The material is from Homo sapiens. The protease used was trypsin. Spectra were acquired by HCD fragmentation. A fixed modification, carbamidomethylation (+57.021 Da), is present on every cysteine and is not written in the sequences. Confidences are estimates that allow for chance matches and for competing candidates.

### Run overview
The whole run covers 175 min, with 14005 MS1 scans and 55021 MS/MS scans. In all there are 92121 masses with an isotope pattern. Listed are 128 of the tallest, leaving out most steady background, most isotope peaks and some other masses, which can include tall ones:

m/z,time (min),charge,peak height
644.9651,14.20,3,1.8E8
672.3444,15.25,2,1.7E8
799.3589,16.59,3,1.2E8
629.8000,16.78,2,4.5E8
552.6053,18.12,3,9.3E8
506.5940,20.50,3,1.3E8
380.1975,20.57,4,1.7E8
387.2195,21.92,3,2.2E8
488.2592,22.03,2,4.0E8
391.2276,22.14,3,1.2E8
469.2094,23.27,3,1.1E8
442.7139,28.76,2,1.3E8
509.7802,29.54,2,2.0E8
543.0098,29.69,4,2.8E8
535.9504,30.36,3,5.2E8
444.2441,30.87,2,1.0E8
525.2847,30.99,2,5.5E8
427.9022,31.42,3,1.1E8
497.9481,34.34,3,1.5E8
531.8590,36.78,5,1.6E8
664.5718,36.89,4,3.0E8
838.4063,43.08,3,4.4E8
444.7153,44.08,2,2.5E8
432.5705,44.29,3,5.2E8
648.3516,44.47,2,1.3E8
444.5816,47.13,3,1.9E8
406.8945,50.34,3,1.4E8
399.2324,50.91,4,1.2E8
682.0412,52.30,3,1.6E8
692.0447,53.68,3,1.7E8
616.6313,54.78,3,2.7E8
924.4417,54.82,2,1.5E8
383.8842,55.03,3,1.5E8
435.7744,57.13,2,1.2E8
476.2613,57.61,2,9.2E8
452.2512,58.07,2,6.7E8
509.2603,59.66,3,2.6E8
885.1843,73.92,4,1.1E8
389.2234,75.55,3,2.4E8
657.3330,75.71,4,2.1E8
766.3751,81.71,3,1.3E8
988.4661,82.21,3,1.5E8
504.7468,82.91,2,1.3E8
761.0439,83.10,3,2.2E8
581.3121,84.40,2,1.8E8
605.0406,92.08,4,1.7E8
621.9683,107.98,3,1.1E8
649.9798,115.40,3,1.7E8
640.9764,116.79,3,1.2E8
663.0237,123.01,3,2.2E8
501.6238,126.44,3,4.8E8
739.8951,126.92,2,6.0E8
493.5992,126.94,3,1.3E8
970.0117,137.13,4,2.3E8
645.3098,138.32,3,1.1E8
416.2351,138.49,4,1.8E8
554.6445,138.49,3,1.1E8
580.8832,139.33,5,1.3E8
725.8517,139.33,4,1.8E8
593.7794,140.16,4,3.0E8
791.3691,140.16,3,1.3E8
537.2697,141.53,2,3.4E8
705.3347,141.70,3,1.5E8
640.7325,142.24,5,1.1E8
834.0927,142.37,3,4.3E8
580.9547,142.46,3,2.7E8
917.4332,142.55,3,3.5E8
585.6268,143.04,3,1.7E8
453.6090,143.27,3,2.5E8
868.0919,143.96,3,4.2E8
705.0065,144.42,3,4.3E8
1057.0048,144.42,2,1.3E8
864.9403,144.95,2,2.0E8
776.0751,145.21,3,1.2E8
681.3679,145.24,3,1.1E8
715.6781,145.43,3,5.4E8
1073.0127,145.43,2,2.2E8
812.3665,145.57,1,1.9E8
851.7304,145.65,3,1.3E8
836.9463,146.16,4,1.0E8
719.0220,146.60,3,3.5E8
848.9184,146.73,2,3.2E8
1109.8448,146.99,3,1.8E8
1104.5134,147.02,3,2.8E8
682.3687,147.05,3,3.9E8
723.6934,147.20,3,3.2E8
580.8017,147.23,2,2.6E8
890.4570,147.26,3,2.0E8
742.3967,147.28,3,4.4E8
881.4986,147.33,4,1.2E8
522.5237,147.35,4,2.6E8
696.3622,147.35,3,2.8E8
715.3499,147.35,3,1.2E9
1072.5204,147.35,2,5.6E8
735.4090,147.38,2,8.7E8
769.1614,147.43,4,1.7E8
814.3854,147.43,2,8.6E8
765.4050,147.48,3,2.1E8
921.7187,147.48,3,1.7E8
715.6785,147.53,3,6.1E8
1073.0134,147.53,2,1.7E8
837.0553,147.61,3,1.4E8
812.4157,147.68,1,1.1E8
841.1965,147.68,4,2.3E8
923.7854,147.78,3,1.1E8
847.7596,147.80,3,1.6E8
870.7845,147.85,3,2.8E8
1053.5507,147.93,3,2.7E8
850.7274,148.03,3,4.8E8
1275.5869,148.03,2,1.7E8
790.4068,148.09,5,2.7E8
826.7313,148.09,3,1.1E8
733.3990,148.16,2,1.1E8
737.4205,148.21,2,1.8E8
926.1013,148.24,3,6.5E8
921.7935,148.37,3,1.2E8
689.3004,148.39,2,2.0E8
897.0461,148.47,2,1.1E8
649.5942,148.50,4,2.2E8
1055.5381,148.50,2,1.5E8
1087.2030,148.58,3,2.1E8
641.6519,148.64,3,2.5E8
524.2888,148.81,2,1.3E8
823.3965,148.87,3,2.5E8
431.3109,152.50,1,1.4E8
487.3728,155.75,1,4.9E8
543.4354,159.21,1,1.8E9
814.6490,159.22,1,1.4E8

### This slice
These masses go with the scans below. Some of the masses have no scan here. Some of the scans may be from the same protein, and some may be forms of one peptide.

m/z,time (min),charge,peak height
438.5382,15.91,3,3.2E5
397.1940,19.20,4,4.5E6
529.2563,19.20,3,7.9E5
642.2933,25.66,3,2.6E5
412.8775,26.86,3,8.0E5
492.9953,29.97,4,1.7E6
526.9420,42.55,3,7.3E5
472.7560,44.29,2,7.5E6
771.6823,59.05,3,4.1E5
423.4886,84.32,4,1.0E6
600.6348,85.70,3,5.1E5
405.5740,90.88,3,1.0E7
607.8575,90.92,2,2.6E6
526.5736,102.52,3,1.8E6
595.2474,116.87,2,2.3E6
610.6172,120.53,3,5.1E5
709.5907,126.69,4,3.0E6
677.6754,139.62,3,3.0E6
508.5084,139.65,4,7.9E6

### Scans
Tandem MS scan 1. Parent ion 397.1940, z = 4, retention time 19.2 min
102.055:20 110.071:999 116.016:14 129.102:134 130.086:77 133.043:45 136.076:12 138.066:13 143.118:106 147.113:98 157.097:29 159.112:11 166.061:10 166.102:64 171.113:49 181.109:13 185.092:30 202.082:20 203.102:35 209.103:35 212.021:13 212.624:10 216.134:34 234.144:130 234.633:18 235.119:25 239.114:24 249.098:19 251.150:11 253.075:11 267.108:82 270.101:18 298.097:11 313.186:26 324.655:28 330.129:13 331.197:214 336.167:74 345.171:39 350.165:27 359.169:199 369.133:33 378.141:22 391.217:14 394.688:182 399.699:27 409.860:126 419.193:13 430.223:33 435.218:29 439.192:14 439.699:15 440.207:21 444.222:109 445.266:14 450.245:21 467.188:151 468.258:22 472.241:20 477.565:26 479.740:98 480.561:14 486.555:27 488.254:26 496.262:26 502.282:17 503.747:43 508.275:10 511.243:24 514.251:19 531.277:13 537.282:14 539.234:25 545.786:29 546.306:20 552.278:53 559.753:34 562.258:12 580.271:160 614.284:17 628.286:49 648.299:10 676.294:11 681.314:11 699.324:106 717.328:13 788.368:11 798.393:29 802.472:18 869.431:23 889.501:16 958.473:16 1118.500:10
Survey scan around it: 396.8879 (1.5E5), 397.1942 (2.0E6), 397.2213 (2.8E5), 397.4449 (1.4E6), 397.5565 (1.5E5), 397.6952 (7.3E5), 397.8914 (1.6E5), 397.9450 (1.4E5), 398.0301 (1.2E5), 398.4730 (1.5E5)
Fragment assignments: y1 = 147.113, y2 = 234.144, y3 = 331.197, y3++ = 166.102, y4 = 468.258, y4++ = 234.633, y5 = 628.286, y6 = 699.324, y6++ = 350.165, y7 = 798.393, y7++ = 399.699, y8 = 869.431, y8++ = 435.218, y9++ = 503.747, y9+++ = 336.167, b2 = 267.108, b4 = 467.188, b5 = 580.271, b6 = 717.328, b6++ = 359.169, b7 = 788.368, b7++ = 394.688, b8++ = 444.222, b9 = 958.473, b9++ = 479.740, b10 = 1118.500, b10++ = 559.753, b11+++ = 419.193, y1-H2O = 129.102, y1-NH3 = 130.086, y2-H2O = 216.134, y3-H2O = 313.186, y3-H2O++ = 157.097, y4-H2O = 450.245, y6-H2O = 681.314, b2-H2O = 249.098, b3-H2O = 378.141, b5-H2O = 562.258, a2 = 239.114, a4 = 439.192, a5 = 552.278, AV-CO internal = 143.118, AV internal = 171.113, HA-CO internal = 181.109, PS internal = 185.092, HA internal = 209.103, HP internal = 235.119, IH internal = 251.150, CH-CO internal = 270.101, CH internal = 298.097, EEA internal = 330.129, ACH internal = 369.133, E immonium = 102.055, H immonium = 110.071, C(cam) immonium = 133.043
Likeliest peptide: HEEAIHAVACHPSK [almost certain]

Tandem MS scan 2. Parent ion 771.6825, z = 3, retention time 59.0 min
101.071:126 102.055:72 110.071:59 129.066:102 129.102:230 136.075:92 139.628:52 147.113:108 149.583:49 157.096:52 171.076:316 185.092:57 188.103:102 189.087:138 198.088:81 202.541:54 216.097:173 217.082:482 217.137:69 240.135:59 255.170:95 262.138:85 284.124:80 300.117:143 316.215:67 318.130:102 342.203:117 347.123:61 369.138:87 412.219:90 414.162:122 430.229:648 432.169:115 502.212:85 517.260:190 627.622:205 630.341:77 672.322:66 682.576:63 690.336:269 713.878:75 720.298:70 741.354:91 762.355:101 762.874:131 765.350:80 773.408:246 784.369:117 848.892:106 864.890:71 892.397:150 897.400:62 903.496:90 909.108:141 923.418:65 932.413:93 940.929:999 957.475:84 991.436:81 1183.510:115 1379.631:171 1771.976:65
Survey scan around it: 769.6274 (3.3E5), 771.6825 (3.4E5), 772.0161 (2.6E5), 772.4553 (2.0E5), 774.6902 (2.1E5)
Fragment assignments: y1 = 147.113, y6 = 773.408, y11 = 1379.631, y11++ = 690.336, y13++ = 784.369, y14++ = 848.892, y15++ = 892.397, y16++ = 940.929, b2 = 217.082, b3 = 318.130, b4 = 432.169, y1-H2O = 129.102, y16-NH3++ = 932.413, b3-H2O = 300.117, b4-H2O = 414.162, a2 = 189.087, p-H2O+++ = 765.350, PS-CO internal = 157.096, PS internal = 185.092, TN-CO internal = 188.103, TN-H2O internal = 198.088, TN internal = 216.097, PSEST internal = 502.212, E immonium = 102.055, Y immonium = 136.075
Likeliest peptide: TDTNPSESTPVSCYPCNRVK selected as M+1 [highly likely]

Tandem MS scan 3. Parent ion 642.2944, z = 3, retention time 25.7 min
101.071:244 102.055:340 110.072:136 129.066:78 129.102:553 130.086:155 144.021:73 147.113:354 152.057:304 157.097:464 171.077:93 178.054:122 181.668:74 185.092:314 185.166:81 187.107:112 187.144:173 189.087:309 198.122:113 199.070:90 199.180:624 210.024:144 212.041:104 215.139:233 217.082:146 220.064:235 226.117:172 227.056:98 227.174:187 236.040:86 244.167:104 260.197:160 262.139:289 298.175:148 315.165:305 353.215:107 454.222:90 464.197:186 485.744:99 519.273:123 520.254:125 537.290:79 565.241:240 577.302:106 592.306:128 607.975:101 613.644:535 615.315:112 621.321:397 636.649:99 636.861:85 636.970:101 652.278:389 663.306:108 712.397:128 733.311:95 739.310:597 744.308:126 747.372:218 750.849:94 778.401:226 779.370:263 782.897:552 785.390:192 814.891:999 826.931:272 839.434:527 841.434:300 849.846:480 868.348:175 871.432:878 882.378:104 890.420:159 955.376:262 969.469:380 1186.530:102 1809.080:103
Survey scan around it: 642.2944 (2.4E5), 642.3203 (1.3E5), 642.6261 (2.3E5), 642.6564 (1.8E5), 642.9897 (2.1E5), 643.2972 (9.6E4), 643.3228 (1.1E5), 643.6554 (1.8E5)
Fragment assignments: y1 = 147.113, y2 = 262.139, y3++ = 189.087, y4 = 464.197, y5 = 565.241, y6 = 652.278, y7 = 739.310, y8 = 868.348, y9 = 955.376, y15++ = 849.846, b2 = 227.174, b6 = 712.397, b7 = 841.434, b8++ = 485.744, y1-H2O = 129.102, y1-NH3 = 130.086, b9-H2O++ = 520.254, a2 = 199.180, E immonium = 102.055
Likeliest peptide: LLAREEEESESSTSDDK [almost certain]

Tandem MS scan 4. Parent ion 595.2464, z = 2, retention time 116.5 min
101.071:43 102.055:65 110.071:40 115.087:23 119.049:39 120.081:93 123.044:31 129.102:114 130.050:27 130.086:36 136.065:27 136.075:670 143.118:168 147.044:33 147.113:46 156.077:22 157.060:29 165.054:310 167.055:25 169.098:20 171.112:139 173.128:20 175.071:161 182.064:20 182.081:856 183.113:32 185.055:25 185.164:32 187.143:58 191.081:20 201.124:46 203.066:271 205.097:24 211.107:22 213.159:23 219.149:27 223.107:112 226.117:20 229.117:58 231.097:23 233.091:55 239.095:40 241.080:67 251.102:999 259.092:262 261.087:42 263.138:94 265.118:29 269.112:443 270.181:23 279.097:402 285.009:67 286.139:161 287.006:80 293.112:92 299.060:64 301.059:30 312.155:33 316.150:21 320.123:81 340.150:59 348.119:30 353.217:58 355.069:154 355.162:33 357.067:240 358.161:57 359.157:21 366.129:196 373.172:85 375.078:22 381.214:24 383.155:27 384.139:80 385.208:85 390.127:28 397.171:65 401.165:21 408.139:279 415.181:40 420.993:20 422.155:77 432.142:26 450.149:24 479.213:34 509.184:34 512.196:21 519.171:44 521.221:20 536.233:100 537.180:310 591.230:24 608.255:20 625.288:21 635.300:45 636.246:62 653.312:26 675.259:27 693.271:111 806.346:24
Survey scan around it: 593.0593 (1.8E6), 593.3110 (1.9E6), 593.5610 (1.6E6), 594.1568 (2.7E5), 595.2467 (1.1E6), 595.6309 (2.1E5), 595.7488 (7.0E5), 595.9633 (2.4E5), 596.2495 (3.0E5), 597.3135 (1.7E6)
Fragment assignments: y1 = 182.081, y2 = 269.112, y3 = 384.139, y6 = 653.312, b2 = 279.097, b3 = 408.139, b4 = 537.180, b5 = 636.246, b6 = 693.271, b7 = 806.346, y3-H2O = 366.129, y4-H2O = 479.213, y5-H2O = 536.233, y6-H2O = 635.300, b2-H2O = 261.087, b3-H2O = 390.127, b4-H2O = 519.171, b6-H2O = 675.259, a2 = 251.102, a4 = 509.184, a5 = 608.255, GI-CO internal = 143.118, GI internal = 171.112, DS-CO internal = 175.071, DS-H2O internal = 185.055, EV-CO internal = 201.124, DS internal = 203.066, EV-H2O internal = 211.107, EV internal = 229.117, EE-CO internal = 231.097, EE-H2O internal = 241.080, EE internal = 259.092, YE-CO internal = 265.118, VGI internal = 270.181, EVG internal = 286.139, YE internal = 293.112, IDS internal = 316.150, EEV-H2O internal = 340.150, EEV internal = 358.161, GIDS internal = 373.172, VGID internal = 385.208, EEVG internal = 415.181, YEE internal = 422.155, YEEV internal = 521.221, E immonium = 102.055, Y immonium = 136.075
Likeliest peptide: DYEEVGIDSY [almost certain]

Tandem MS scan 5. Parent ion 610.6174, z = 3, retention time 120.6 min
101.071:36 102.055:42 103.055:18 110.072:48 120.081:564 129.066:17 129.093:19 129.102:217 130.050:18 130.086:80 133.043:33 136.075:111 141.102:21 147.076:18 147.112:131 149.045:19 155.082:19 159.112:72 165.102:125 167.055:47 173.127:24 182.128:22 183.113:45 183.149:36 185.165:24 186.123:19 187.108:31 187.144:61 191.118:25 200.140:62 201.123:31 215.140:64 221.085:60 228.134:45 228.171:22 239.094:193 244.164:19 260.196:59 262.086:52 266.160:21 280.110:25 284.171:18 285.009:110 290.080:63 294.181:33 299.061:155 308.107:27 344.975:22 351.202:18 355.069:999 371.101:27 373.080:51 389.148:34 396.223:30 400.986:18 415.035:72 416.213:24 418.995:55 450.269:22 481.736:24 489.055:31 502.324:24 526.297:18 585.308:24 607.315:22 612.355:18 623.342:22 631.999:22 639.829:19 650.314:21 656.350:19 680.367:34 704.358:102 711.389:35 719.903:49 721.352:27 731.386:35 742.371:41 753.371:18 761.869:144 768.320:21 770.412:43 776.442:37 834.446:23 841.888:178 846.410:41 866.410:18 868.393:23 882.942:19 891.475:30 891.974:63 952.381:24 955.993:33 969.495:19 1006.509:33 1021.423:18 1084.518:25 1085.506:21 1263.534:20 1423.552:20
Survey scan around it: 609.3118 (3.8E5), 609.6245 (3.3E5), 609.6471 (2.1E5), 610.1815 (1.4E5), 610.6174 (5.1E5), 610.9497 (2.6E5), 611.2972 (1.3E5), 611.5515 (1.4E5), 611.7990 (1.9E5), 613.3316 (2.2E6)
Fragment assignments: y1 = 147.112, y2 = 260.196, y3++ = 187.144, y4 = 502.324, y6 = 731.386, y7 = 846.410, y10++ = 639.829, y11++ = 704.358, y12++ = 761.869, y13++ = 841.888, b2 = 308.107, y1-H2O = 129.102, y1-NH3 = 130.086, a2 = 280.110, E immonium = 102.055, F immonium = 120.081, C(cam) immonium = 133.043, Y immonium = 136.075
Likeliest peptide: FCDERYLDNDELLK [almost certain]

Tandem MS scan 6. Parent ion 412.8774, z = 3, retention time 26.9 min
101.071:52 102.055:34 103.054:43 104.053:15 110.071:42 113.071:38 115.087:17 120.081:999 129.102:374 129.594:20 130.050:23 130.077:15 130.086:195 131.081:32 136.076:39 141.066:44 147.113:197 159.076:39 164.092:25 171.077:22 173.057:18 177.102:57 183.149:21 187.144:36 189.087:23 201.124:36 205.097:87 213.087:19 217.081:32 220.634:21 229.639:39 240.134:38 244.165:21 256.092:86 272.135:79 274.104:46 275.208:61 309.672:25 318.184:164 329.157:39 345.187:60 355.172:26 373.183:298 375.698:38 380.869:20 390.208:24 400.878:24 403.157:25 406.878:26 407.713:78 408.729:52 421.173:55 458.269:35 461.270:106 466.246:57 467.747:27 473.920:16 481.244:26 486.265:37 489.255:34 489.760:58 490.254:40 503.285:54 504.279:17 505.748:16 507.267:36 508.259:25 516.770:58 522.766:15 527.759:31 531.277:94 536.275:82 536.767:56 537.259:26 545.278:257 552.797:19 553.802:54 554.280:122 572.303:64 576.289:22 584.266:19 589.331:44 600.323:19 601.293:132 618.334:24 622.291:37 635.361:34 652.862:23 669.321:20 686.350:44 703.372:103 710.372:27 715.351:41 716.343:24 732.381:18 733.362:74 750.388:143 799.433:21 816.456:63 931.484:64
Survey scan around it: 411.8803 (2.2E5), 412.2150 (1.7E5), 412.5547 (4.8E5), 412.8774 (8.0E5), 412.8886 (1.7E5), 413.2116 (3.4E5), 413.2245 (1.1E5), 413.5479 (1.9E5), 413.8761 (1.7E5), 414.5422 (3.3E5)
Fragment assignments: y1 = 147.113, y2 = 275.208, y4 = 461.270, y5 = 589.331, y6 = 703.372, y7 = 816.456, y7++ = 408.729, y8 = 931.484, y8++ = 466.246, y9++ = 516.770, y10++ = 545.278, b2 = 205.097, b4 = 421.173, y1-H2O = 129.102, y1-NH3 = 130.086, y2-NH3++ = 129.594, y5-NH3 = 572.303, y6-NH3 = 686.350, y7-NH3 = 799.433, y9-NH3++ = 508.259, y10-H2O++ = 536.275, b4-H2O = 403.157, a2 = 177.102, p-H2O+++ = 406.878, GT-CO internal = 131.081, GT-H2O internal = 141.066, GT internal = 159.076, TD-CO internal = 189.087, TD internal = 217.081, GTD-H2O internal = 256.092, GTD internal = 274.104, Q immonium = 101.071, E immonium = 102.055, F immonium = 120.081
Likeliest peptide: FGTDLNQGEKK [almost certain]

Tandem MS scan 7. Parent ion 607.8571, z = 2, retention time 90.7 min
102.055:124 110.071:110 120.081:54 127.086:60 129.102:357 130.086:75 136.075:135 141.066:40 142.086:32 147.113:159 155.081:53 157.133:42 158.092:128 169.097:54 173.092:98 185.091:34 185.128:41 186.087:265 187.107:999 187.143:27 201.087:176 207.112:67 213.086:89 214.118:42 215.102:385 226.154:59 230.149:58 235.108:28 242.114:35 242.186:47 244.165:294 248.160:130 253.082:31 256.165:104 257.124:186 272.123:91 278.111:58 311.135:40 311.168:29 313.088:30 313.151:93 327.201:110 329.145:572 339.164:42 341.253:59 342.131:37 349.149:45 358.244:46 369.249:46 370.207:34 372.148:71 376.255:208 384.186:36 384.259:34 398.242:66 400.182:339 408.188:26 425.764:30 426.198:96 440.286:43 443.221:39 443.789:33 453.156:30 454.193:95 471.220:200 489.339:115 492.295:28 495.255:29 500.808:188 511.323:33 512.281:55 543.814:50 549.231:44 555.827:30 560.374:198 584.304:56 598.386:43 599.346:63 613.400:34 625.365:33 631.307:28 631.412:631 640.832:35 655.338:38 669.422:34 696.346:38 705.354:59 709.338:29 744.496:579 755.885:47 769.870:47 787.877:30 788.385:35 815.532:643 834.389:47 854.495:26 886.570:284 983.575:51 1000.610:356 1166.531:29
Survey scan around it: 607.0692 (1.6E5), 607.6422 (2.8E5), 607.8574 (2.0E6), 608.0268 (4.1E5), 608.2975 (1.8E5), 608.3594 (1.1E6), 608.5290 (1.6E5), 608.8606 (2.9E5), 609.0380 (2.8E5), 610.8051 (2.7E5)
Fragment assignments: y1 = 147.113, y2 = 248.160, y3 = 376.255, y4 = 489.339, y5 = 560.374, y6 = 631.412, y7 = 744.496, y8 = 815.532, y9 = 886.570, y9++ = 443.789, y10 = 1000.610, y10++ = 500.808, b2 = 215.102, b3 = 329.145, b4 = 400.182, b5 = 471.220, b6 = 584.304, b7 = 655.338, y1-H2O = 129.102, y1-NH3 = 130.086, y2-H2O = 230.149, y3-H2O = 358.244, y6-H2O = 613.400, y10-NH3++ = 492.295, b3-H2O = 311.135, b5-NH3 = 454.193, a2 = 187.107, a5 = 443.221, p-NH3++ = 599.346, AI-CO internal = 157.133, NA-CO internal = 158.092, AI internal = 185.128, NA internal = 186.087, VN internal = 214.118, IK internal = 242.186, AAI internal = 256.165, NAA internal = 257.124, AAIA internal = 327.201, IAAI internal = 369.249, NAAI internal = 370.207, AAIK internal = 384.259
Likeliest peptide: DVNAAIAAIKTK [almost certain]

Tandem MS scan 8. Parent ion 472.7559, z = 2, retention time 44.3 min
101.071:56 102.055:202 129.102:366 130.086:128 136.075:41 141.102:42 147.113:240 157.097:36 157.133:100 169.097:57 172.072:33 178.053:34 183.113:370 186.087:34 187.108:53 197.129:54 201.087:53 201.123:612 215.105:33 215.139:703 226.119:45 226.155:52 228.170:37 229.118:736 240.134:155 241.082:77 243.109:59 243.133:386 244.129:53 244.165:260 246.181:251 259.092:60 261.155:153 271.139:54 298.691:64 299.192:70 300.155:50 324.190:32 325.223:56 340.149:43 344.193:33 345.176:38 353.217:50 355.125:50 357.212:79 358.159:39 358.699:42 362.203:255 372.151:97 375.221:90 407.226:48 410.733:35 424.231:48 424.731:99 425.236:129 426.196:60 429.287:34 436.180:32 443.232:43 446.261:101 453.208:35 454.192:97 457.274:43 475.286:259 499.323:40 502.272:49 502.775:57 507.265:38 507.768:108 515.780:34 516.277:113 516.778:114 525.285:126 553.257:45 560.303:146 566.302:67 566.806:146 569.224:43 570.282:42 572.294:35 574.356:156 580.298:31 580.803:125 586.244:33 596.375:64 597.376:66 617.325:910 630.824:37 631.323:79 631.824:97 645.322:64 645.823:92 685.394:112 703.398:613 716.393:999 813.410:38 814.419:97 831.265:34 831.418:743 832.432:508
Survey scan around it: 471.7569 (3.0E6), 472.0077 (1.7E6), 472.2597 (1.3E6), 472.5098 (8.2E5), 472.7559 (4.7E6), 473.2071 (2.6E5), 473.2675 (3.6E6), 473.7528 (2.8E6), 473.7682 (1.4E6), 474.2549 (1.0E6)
Fragment assignments: y1 = 147.113, y2 = 246.181, y3 = 375.221, y4 = 446.261, y5 = 560.303, y6 = 617.325, y7 = 716.393, y7++ = 358.699, y8 = 831.418, b2 = 229.118, b6 = 570.282, y1-H2O = 129.102, y1-NH3 = 130.086, y2-H2O = 228.170, y3-H2O = 357.212, y8-H2O = 813.410, b6-NH3 = 553.257, a2 = 201.123, GNA internal = 243.109, VGN internal = 271.139, AEV internal = 300.155, GNAE internal = 372.151, E immonium = 102.055
Likeliest peptide: LDVGNAEVK [almost certain]
Another precursor seems to contribute: LEEVLTNK (2+, m/z 473.27): b2 = 243.133, y2 = 261.155, y3 = 362.203, y4 = 475.286, y5 = 574.356, y6 = 703.398

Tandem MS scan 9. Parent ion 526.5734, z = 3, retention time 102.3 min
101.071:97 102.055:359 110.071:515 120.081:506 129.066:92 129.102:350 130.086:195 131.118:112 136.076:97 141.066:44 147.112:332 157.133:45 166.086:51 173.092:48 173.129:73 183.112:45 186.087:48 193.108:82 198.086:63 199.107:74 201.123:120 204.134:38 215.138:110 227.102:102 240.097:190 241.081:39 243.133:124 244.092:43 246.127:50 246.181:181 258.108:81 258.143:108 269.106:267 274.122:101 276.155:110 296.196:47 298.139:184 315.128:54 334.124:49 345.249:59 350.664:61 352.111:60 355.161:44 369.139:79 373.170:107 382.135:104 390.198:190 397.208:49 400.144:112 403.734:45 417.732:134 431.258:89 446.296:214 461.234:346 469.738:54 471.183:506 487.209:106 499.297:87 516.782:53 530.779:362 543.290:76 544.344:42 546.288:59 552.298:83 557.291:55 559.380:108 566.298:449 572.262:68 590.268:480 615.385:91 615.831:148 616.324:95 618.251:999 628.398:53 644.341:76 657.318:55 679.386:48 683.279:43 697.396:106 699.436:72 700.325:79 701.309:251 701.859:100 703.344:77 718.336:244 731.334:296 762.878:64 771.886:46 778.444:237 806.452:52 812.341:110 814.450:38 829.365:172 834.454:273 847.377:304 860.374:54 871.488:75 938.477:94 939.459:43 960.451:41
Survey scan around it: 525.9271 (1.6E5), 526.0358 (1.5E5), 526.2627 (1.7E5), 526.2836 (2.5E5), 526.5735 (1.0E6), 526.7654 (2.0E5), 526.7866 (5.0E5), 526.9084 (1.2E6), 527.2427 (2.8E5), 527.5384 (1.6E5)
Fragment assignments: y1 = 147.112, y2 = 276.155, y3 = 390.198, y4 = 461.234, y6 = 718.336, y7 = 847.377, b2 = 269.106, b3 = 400.144, b4 = 471.183, b5 = 618.251, b6 = 731.334, b7 = 860.374, y1-H2O = 129.102, y1-NH3 = 130.086, y2-H2O = 258.143, y3-NH3 = 373.170, y5-H2O = 572.262, y6-H2O = 700.325, y6-NH3 = 701.309, y6-H2O++ = 350.664, y7-H2O = 829.365, b3-H2O = 382.135, a6 = 703.344, AN internal = 186.087, IE-CO internal = 215.138, EQ-H2O internal = 240.097, IE internal = 243.133, NE internal = 244.092, EQ internal = 258.108, EAN internal = 315.128, MMA internal = 334.124, Q immonium = 101.071, E immonium = 102.055, H immonium = 110.071, F immonium = 120.081
Likeliest peptide: HMMAFIEQEANEK [almost certain]

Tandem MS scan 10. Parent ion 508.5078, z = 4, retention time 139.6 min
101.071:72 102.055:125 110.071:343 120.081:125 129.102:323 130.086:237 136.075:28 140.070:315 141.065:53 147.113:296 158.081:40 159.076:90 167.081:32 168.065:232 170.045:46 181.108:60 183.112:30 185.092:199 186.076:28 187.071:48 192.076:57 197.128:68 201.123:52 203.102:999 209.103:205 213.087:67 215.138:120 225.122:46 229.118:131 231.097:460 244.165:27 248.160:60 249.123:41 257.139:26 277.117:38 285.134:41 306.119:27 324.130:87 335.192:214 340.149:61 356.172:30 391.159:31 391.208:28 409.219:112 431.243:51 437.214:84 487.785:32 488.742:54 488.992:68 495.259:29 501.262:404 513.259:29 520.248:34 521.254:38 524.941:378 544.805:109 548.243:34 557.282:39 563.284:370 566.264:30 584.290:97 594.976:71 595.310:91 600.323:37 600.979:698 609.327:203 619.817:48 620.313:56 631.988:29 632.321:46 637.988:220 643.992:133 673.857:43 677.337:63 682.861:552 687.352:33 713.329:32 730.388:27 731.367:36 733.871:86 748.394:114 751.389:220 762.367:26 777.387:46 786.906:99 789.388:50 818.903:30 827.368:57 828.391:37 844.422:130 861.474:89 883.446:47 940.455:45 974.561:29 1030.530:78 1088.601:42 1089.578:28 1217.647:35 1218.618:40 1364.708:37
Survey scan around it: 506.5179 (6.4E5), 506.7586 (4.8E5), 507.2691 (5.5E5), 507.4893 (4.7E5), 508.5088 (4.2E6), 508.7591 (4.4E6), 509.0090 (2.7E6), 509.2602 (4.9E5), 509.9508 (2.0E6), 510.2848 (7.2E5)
Fragment assignments: y1 = 147.113, y2 = 248.160, y3 = 335.192, y5 = 521.254, y7 = 748.394, y8 = 861.474, y8++ = 431.243, y9 = 974.561, y9++ = 487.785, y10 = 1088.601, y10++ = 544.805, y11 = 1217.647, y11++ = 609.327, y12 = 1364.708, y12++ = 682.861, y13++ = 751.389, y13+++ = 501.262, y14++ = 786.906, y14+++ = 524.941, y15++ = 844.422, y15+++ = 563.284, y16+++ = 600.979, y17+++ = 643.992, b2 = 231.097, y1-H2O = 129.102, y1-NH3 = 130.086, y7-H2O = 730.388, y7-NH3 = 731.367, y11-H2O++ = 600.323, y12-H2O++ = 673.857, b2-H2O = 213.087, a2 = 203.102, DA-CO internal = 159.076, AH-CO internal = 181.108, DA internal = 187.071, LD-CO internal = 201.123, AH internal = 209.103, LD internal = 229.118, FE-CO internal = 249.123, HF-CO internal = 257.139, FE internal = 277.117, HF internal = 285.134, DAH internal = 324.130, AHF internal = 356.172, FEN internal = 391.159, LDAH internal = 437.214, E immonium = 102.055, H immonium = 110.071, F immonium = 120.081
Likeliest peptide: TELDAHFENLLARADSTK [almost certain]

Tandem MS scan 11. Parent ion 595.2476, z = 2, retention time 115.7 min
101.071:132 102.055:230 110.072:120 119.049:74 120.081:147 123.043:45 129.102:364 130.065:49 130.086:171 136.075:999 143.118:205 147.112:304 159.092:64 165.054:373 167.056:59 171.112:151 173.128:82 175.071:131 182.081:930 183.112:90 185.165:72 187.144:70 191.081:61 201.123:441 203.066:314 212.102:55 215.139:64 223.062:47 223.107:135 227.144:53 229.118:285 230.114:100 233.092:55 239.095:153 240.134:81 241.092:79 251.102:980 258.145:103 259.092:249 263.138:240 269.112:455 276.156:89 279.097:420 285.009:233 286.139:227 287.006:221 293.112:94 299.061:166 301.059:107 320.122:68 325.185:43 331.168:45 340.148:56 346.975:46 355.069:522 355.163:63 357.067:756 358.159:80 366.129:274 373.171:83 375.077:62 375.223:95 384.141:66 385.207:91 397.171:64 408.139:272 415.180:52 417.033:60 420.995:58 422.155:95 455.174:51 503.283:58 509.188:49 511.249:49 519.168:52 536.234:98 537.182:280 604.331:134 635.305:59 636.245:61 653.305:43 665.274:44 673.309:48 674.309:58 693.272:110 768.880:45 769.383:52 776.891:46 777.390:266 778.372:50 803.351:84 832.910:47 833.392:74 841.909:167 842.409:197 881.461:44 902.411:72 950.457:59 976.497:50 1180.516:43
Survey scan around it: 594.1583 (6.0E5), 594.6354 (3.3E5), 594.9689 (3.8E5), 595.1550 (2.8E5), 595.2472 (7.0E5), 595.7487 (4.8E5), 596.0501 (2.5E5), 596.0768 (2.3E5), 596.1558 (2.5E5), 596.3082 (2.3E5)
The same precursor as scan 4. Shared peaks include that scan's b3, b4, b5, b6, y1, y2, y3 and y6.
Fragment assignments: y1 = 182.081, y2 = 269.112, y3 = 384.141, y6 = 653.305, b2 = 279.097, b3 = 408.139, b4 = 537.182, b5 = 636.245, b6 = 693.272, y3-H2O = 366.129, y5-H2O = 536.234, y6-H2O = 635.305, b4-H2O = 519.168, a2 = 251.102, a4 = 509.188, a6 = 665.274, EVG internal = 286.139, EEV-H2O internal = 340.148, EEV internal = 358.159, GIDS internal = 373.171, VGID internal = 385.207, EEVG internal = 415.180, YEE internal = 422.155, E immonium = 102.055, Y immonium = 136.075
Likeliest peptide: DYEEVGIDSY [almost certain]

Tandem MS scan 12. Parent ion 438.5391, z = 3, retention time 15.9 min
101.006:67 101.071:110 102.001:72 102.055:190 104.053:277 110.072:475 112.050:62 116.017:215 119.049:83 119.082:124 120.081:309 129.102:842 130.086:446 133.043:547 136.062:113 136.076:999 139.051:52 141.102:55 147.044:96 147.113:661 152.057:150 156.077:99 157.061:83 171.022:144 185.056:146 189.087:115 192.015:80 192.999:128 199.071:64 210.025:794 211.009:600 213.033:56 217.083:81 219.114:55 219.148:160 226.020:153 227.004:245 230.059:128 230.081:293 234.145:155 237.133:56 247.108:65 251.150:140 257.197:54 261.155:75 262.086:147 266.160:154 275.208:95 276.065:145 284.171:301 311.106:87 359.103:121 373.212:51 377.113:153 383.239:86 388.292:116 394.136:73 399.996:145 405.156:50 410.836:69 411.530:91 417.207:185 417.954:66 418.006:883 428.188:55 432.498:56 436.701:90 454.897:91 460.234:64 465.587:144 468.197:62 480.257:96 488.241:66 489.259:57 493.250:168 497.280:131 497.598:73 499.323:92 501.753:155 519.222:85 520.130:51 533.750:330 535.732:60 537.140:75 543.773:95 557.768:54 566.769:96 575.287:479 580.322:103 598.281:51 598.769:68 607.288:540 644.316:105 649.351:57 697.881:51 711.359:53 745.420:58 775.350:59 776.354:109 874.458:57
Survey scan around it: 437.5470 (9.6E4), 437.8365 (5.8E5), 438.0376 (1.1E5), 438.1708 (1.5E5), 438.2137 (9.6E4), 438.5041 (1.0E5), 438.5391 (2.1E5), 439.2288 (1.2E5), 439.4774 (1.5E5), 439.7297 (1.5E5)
Fragment assignments: y1 = 147.113, y2 = 275.208, y3 = 388.292, y6 = 745.420, y6++ = 373.212, y7 = 874.458, b2 = 311.106, y1-H2O = 129.102, y1-NH3 = 130.086, y2-H2O = 257.197, y4-NH3 = 499.323, y8-H2O++ = 493.250, y9-H2O++ = 566.769, b2-CH4SO = 247.108, p-CH4SO+++ = 417.207, Q immonium = 101.071, E immonium = 102.055, M immonium = 104.053, Y immonium = 136.076
Likeliest peptide: YM[Oxidation]EENDQLKK [highly likely]
Another precursor seems to contribute: CDTCMM[Oxidation]NVHK (3+, m/z 437.84): b2 = 276.065, y2 = 284.171, b3 = 377.113, y3 = 383.239, y4 = 497.280, b4 = 537.140, y5 = 644.316

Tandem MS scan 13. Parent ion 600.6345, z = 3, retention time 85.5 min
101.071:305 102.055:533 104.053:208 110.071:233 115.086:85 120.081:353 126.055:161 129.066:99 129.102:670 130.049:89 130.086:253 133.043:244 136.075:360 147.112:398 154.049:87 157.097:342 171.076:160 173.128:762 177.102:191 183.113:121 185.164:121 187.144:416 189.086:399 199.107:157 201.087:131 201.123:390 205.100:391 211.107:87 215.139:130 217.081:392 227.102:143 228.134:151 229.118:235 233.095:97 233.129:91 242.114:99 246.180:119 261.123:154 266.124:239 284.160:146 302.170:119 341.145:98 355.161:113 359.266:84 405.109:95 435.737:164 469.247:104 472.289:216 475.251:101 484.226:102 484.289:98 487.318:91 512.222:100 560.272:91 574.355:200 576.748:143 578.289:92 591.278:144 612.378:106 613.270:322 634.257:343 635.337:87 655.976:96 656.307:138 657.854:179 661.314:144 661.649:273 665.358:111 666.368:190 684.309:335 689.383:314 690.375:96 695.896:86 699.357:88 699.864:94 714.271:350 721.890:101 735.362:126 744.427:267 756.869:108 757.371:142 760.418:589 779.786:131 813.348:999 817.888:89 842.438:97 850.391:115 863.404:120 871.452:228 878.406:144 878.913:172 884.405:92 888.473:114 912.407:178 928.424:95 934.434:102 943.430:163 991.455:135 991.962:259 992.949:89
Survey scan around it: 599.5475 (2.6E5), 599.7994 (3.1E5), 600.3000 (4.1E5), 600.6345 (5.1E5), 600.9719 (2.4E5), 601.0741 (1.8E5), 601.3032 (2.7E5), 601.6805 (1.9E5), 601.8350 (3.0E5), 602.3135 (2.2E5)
Fragment assignments: none made
Likeliest peptide: unknown

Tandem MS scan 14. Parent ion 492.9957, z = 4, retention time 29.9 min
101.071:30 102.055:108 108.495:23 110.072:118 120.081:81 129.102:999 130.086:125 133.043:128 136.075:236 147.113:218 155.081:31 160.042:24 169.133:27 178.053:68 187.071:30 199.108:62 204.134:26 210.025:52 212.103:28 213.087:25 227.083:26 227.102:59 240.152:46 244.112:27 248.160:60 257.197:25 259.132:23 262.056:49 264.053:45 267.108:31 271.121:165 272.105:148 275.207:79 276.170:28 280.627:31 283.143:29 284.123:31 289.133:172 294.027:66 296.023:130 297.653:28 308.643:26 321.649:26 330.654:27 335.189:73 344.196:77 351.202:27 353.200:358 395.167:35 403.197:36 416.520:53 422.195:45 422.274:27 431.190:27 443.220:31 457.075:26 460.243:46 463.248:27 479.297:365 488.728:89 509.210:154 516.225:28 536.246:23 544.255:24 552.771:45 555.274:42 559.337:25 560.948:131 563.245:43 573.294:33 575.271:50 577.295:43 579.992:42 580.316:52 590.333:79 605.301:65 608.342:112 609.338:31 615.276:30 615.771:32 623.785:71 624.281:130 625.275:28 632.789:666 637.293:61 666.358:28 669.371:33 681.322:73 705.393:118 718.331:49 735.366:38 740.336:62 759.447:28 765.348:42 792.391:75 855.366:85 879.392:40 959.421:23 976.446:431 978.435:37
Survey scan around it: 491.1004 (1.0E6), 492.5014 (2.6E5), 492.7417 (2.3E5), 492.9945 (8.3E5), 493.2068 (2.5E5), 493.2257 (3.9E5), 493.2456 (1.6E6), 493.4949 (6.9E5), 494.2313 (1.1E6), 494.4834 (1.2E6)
Fragment assignments: y1 = 147.113, y2 = 275.207, y3 = 422.274, y4 = 479.297, y4++ = 240.152, y5 = 608.342, y6 = 705.393, y6++ = 353.200, y12++ = 735.366, y13++ = 792.391, y14+++ = 560.948, b2 = 289.133, b7++ = 443.220, b9++ = 575.271, b10++ = 632.789, b10+++ = 422.195, b11++ = 681.322, y1-H2O = 129.102, y1-NH3 = 130.086, y2-H2O = 257.197, y5-H2O = 590.333, y6-H2O++ = 344.196, b2-H2O = 271.121, b2-NH3 = 272.105, b10-H2O++ = 623.785, b10-NH3++ = 624.281, b13-H2O++ = 765.348, a1 = 133.043, EG internal = 187.071, PE-CO internal = 199.108, PN internal = 212.103, DP internal = 213.087, PE internal = 227.102, FK internal = 276.170, PEG internal = 284.123, PEGF internal = 431.190, RTYD internal = 536.246, Q immonium = 101.071, E immonium = 102.055, F immonium = 120.081, Y immonium = 136.075
Likeliest peptide: CKPNQTRTYDPEGFKK [almost certain]
Another precursor seems to contribute: HEQNIDCGGGYVK (3+, m/z 492.89): b2 = 267.108, b3 = 395.167, b4 = 509.210, y7 = 740.336, y8 = 855.366

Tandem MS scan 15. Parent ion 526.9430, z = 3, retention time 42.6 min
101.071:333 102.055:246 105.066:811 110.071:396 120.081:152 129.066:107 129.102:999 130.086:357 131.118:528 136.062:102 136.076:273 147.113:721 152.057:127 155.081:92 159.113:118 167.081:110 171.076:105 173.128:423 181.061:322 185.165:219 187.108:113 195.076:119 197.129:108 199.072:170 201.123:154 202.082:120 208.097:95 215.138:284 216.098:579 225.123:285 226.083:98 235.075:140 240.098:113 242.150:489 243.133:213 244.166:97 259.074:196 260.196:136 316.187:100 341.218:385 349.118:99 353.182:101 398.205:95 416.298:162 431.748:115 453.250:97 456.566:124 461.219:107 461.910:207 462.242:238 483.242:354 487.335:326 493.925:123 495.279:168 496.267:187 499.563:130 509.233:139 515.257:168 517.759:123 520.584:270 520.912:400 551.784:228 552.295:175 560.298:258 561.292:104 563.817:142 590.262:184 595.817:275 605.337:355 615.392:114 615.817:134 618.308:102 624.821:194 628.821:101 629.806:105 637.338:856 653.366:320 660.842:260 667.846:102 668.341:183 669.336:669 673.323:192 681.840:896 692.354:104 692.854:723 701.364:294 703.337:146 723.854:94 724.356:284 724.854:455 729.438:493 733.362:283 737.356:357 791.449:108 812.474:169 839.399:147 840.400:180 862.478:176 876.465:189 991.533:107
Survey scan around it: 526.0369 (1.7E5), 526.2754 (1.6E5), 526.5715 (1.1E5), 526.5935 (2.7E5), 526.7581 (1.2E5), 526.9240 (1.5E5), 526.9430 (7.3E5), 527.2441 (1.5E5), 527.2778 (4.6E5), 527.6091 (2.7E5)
Fragment assignments: y1 = 147.113, y2 = 260.196, y3 = 416.298, y4 = 487.335, y5 = 615.392, y6 = 729.438, y7 = 876.465, y8++ = 495.279, y9++ = 552.295, y10++ = 595.817, y11++ = 669.336, y12++ = 733.362, b2 = 242.150, b5 = 590.262, b6 = 703.337, y1-H2O = 129.102, y1-NH3 = 130.086, y7-CH4SO = 812.474, y10-CH4SO++ = 563.817, y11-CH4SO++ = 637.338, y12-CH4SO++ = 701.364, y12-H2O++ = 724.356, y12-NH3++ = 724.854, b2-NH3 = 225.123, M[Oxidation]SN internal = 349.118, Q immonium = 101.071
Likeliest peptide: IQM[Oxidation]SNLM[Oxidation]NQARLK [almost certain]

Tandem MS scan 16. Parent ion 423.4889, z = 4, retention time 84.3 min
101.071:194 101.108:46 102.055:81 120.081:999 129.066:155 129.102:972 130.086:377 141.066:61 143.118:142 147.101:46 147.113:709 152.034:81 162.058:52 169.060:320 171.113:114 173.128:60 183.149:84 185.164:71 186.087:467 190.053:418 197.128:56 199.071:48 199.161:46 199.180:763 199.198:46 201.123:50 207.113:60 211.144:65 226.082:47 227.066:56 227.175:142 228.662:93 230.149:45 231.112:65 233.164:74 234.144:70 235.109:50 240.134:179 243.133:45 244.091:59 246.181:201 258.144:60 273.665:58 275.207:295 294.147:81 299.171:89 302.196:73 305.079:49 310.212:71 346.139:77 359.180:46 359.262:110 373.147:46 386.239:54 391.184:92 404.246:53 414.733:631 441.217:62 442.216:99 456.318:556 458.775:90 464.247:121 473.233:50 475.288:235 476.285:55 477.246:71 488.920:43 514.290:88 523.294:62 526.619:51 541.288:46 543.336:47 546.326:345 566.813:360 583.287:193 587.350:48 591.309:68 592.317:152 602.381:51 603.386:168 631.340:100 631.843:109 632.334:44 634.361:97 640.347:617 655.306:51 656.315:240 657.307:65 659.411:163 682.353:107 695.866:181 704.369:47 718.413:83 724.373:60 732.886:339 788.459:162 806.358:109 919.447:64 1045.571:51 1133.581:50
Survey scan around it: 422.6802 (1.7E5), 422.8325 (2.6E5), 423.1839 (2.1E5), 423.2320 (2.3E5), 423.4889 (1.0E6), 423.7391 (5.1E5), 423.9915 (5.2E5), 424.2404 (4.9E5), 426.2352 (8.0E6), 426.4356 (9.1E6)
Fragment assignments: y1 = 147.113, y2 = 275.207, y3 = 404.246, y4 = 475.288, y5 = 546.326, y5++ = 273.665, y6 = 659.411, y7 = 788.459, y8++ = 458.775, y9 = 1045.571, y9++ = 523.294, y10++ = 566.813, y11++ = 640.347, y12++ = 704.369, y13++ = 732.886, y13+++ = 488.920, y14+++ = 526.619, b2 = 227.175, y1-H2O = 129.102, y1-NH3 = 130.086, y3-H2O = 386.239, y9-H2O++ = 514.290, y11-H2O++ = 631.340, y11-NH3++ = 631.843, y12-NH3++ = 695.866, y13-NH3++ = 724.373, a2 = 199.180, LG-CO internal = 143.118, LG internal = 171.113, GQ internal = 186.087, FS-CO internal = 207.113, EK-CO internal = 230.149, FS internal = 235.109, EK-H2O internal = 240.134, EL internal = 243.133, EK internal = 258.144, LGQ internal = 299.171, Q immonium = 101.071, K immonium = 101.108, E immonium = 102.055, F immonium = 120.081
Likeliest peptide: LLGQFSEKELAAEKK [almost certain]
Another precursor seems to contribute: QDFPLVK (2+, m/z 423.74): b2 = 244.091, y2 = 246.181, y3 = 359.262, y4 = 456.318, y5 = 603.386, y6 = 718.413

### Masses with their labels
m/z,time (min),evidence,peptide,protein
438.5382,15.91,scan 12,YM[Oxidation]EENDQLKK,BCAP31
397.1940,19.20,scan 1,HEEAIHAVACHPSK,STRN4
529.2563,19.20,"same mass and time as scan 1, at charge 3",HEEAIHAVACHPSK,STRN4
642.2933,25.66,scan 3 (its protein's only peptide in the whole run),LLAREEEESESSTSDDK,MTERF4 (rests on one peptide)
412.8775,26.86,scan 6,FGTDLNQGEKK,STRN4
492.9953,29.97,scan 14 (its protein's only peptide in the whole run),CKPNQTRTYDPEGFKK,NUDT10 (or a close relative) (rests on one peptide)
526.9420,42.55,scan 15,IQM[Oxidation]SNLM[Oxidation]NQARLK,ATP6V1E1
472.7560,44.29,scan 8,LDVGNAEVK,BCAP31
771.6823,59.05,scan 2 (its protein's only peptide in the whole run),TDTNPSESTPVSCYPCNRVK selected as M+1,GAREM1 (rests on one peptide)
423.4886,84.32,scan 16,LLGQFSEKELAAEKK,BLVRA
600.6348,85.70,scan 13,unassigned,-
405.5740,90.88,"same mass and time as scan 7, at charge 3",DVNAAIAAIKTK,TUBA4A
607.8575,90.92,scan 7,DVNAAIAAIKTK,TUBA4A
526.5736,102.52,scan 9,HMMAFIEQEANEK,ATP6V1E1 (or a close relative)
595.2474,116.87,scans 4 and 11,DYEEVGIDSY,TUBA4A
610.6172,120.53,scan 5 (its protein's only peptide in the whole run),FCDERYLDNDELLK,ZNF598 (rests on one peptide)
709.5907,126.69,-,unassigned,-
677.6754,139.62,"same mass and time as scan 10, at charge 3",TELDAHFENLLARADSTK,SH3GLB2
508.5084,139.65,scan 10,TELDAHFENLLARADSTK,SH3GLB2

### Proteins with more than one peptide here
- Scans 1 and 6: 2 peptides of Striatin-4 (STRN4, Q9NRL3). These scans cover residues 137-147 and 724-737 of its 753 residues.
- Scans 4, 7 and 11: 2 peptides of Tubulin alpha-4A chain (TUBA4A, P68366). These scans cover residues 327-338 and 431-440 of its 448 residues.
- Scans 8 and 12: 2 peptides of B-cell receptor-associated protein 31 (BCAP31, P51572). These scans cover residues 150-159 and 168-176 of its 246 residues.
- Scans 9 and 15: 2 peptides of V-type proton ATPase subunit E 1 (ATP6V1E1, P36543). These scans cover residues 14-26 and 70-82 of its 226 residues. 1 of the peptides could also come from a close relative.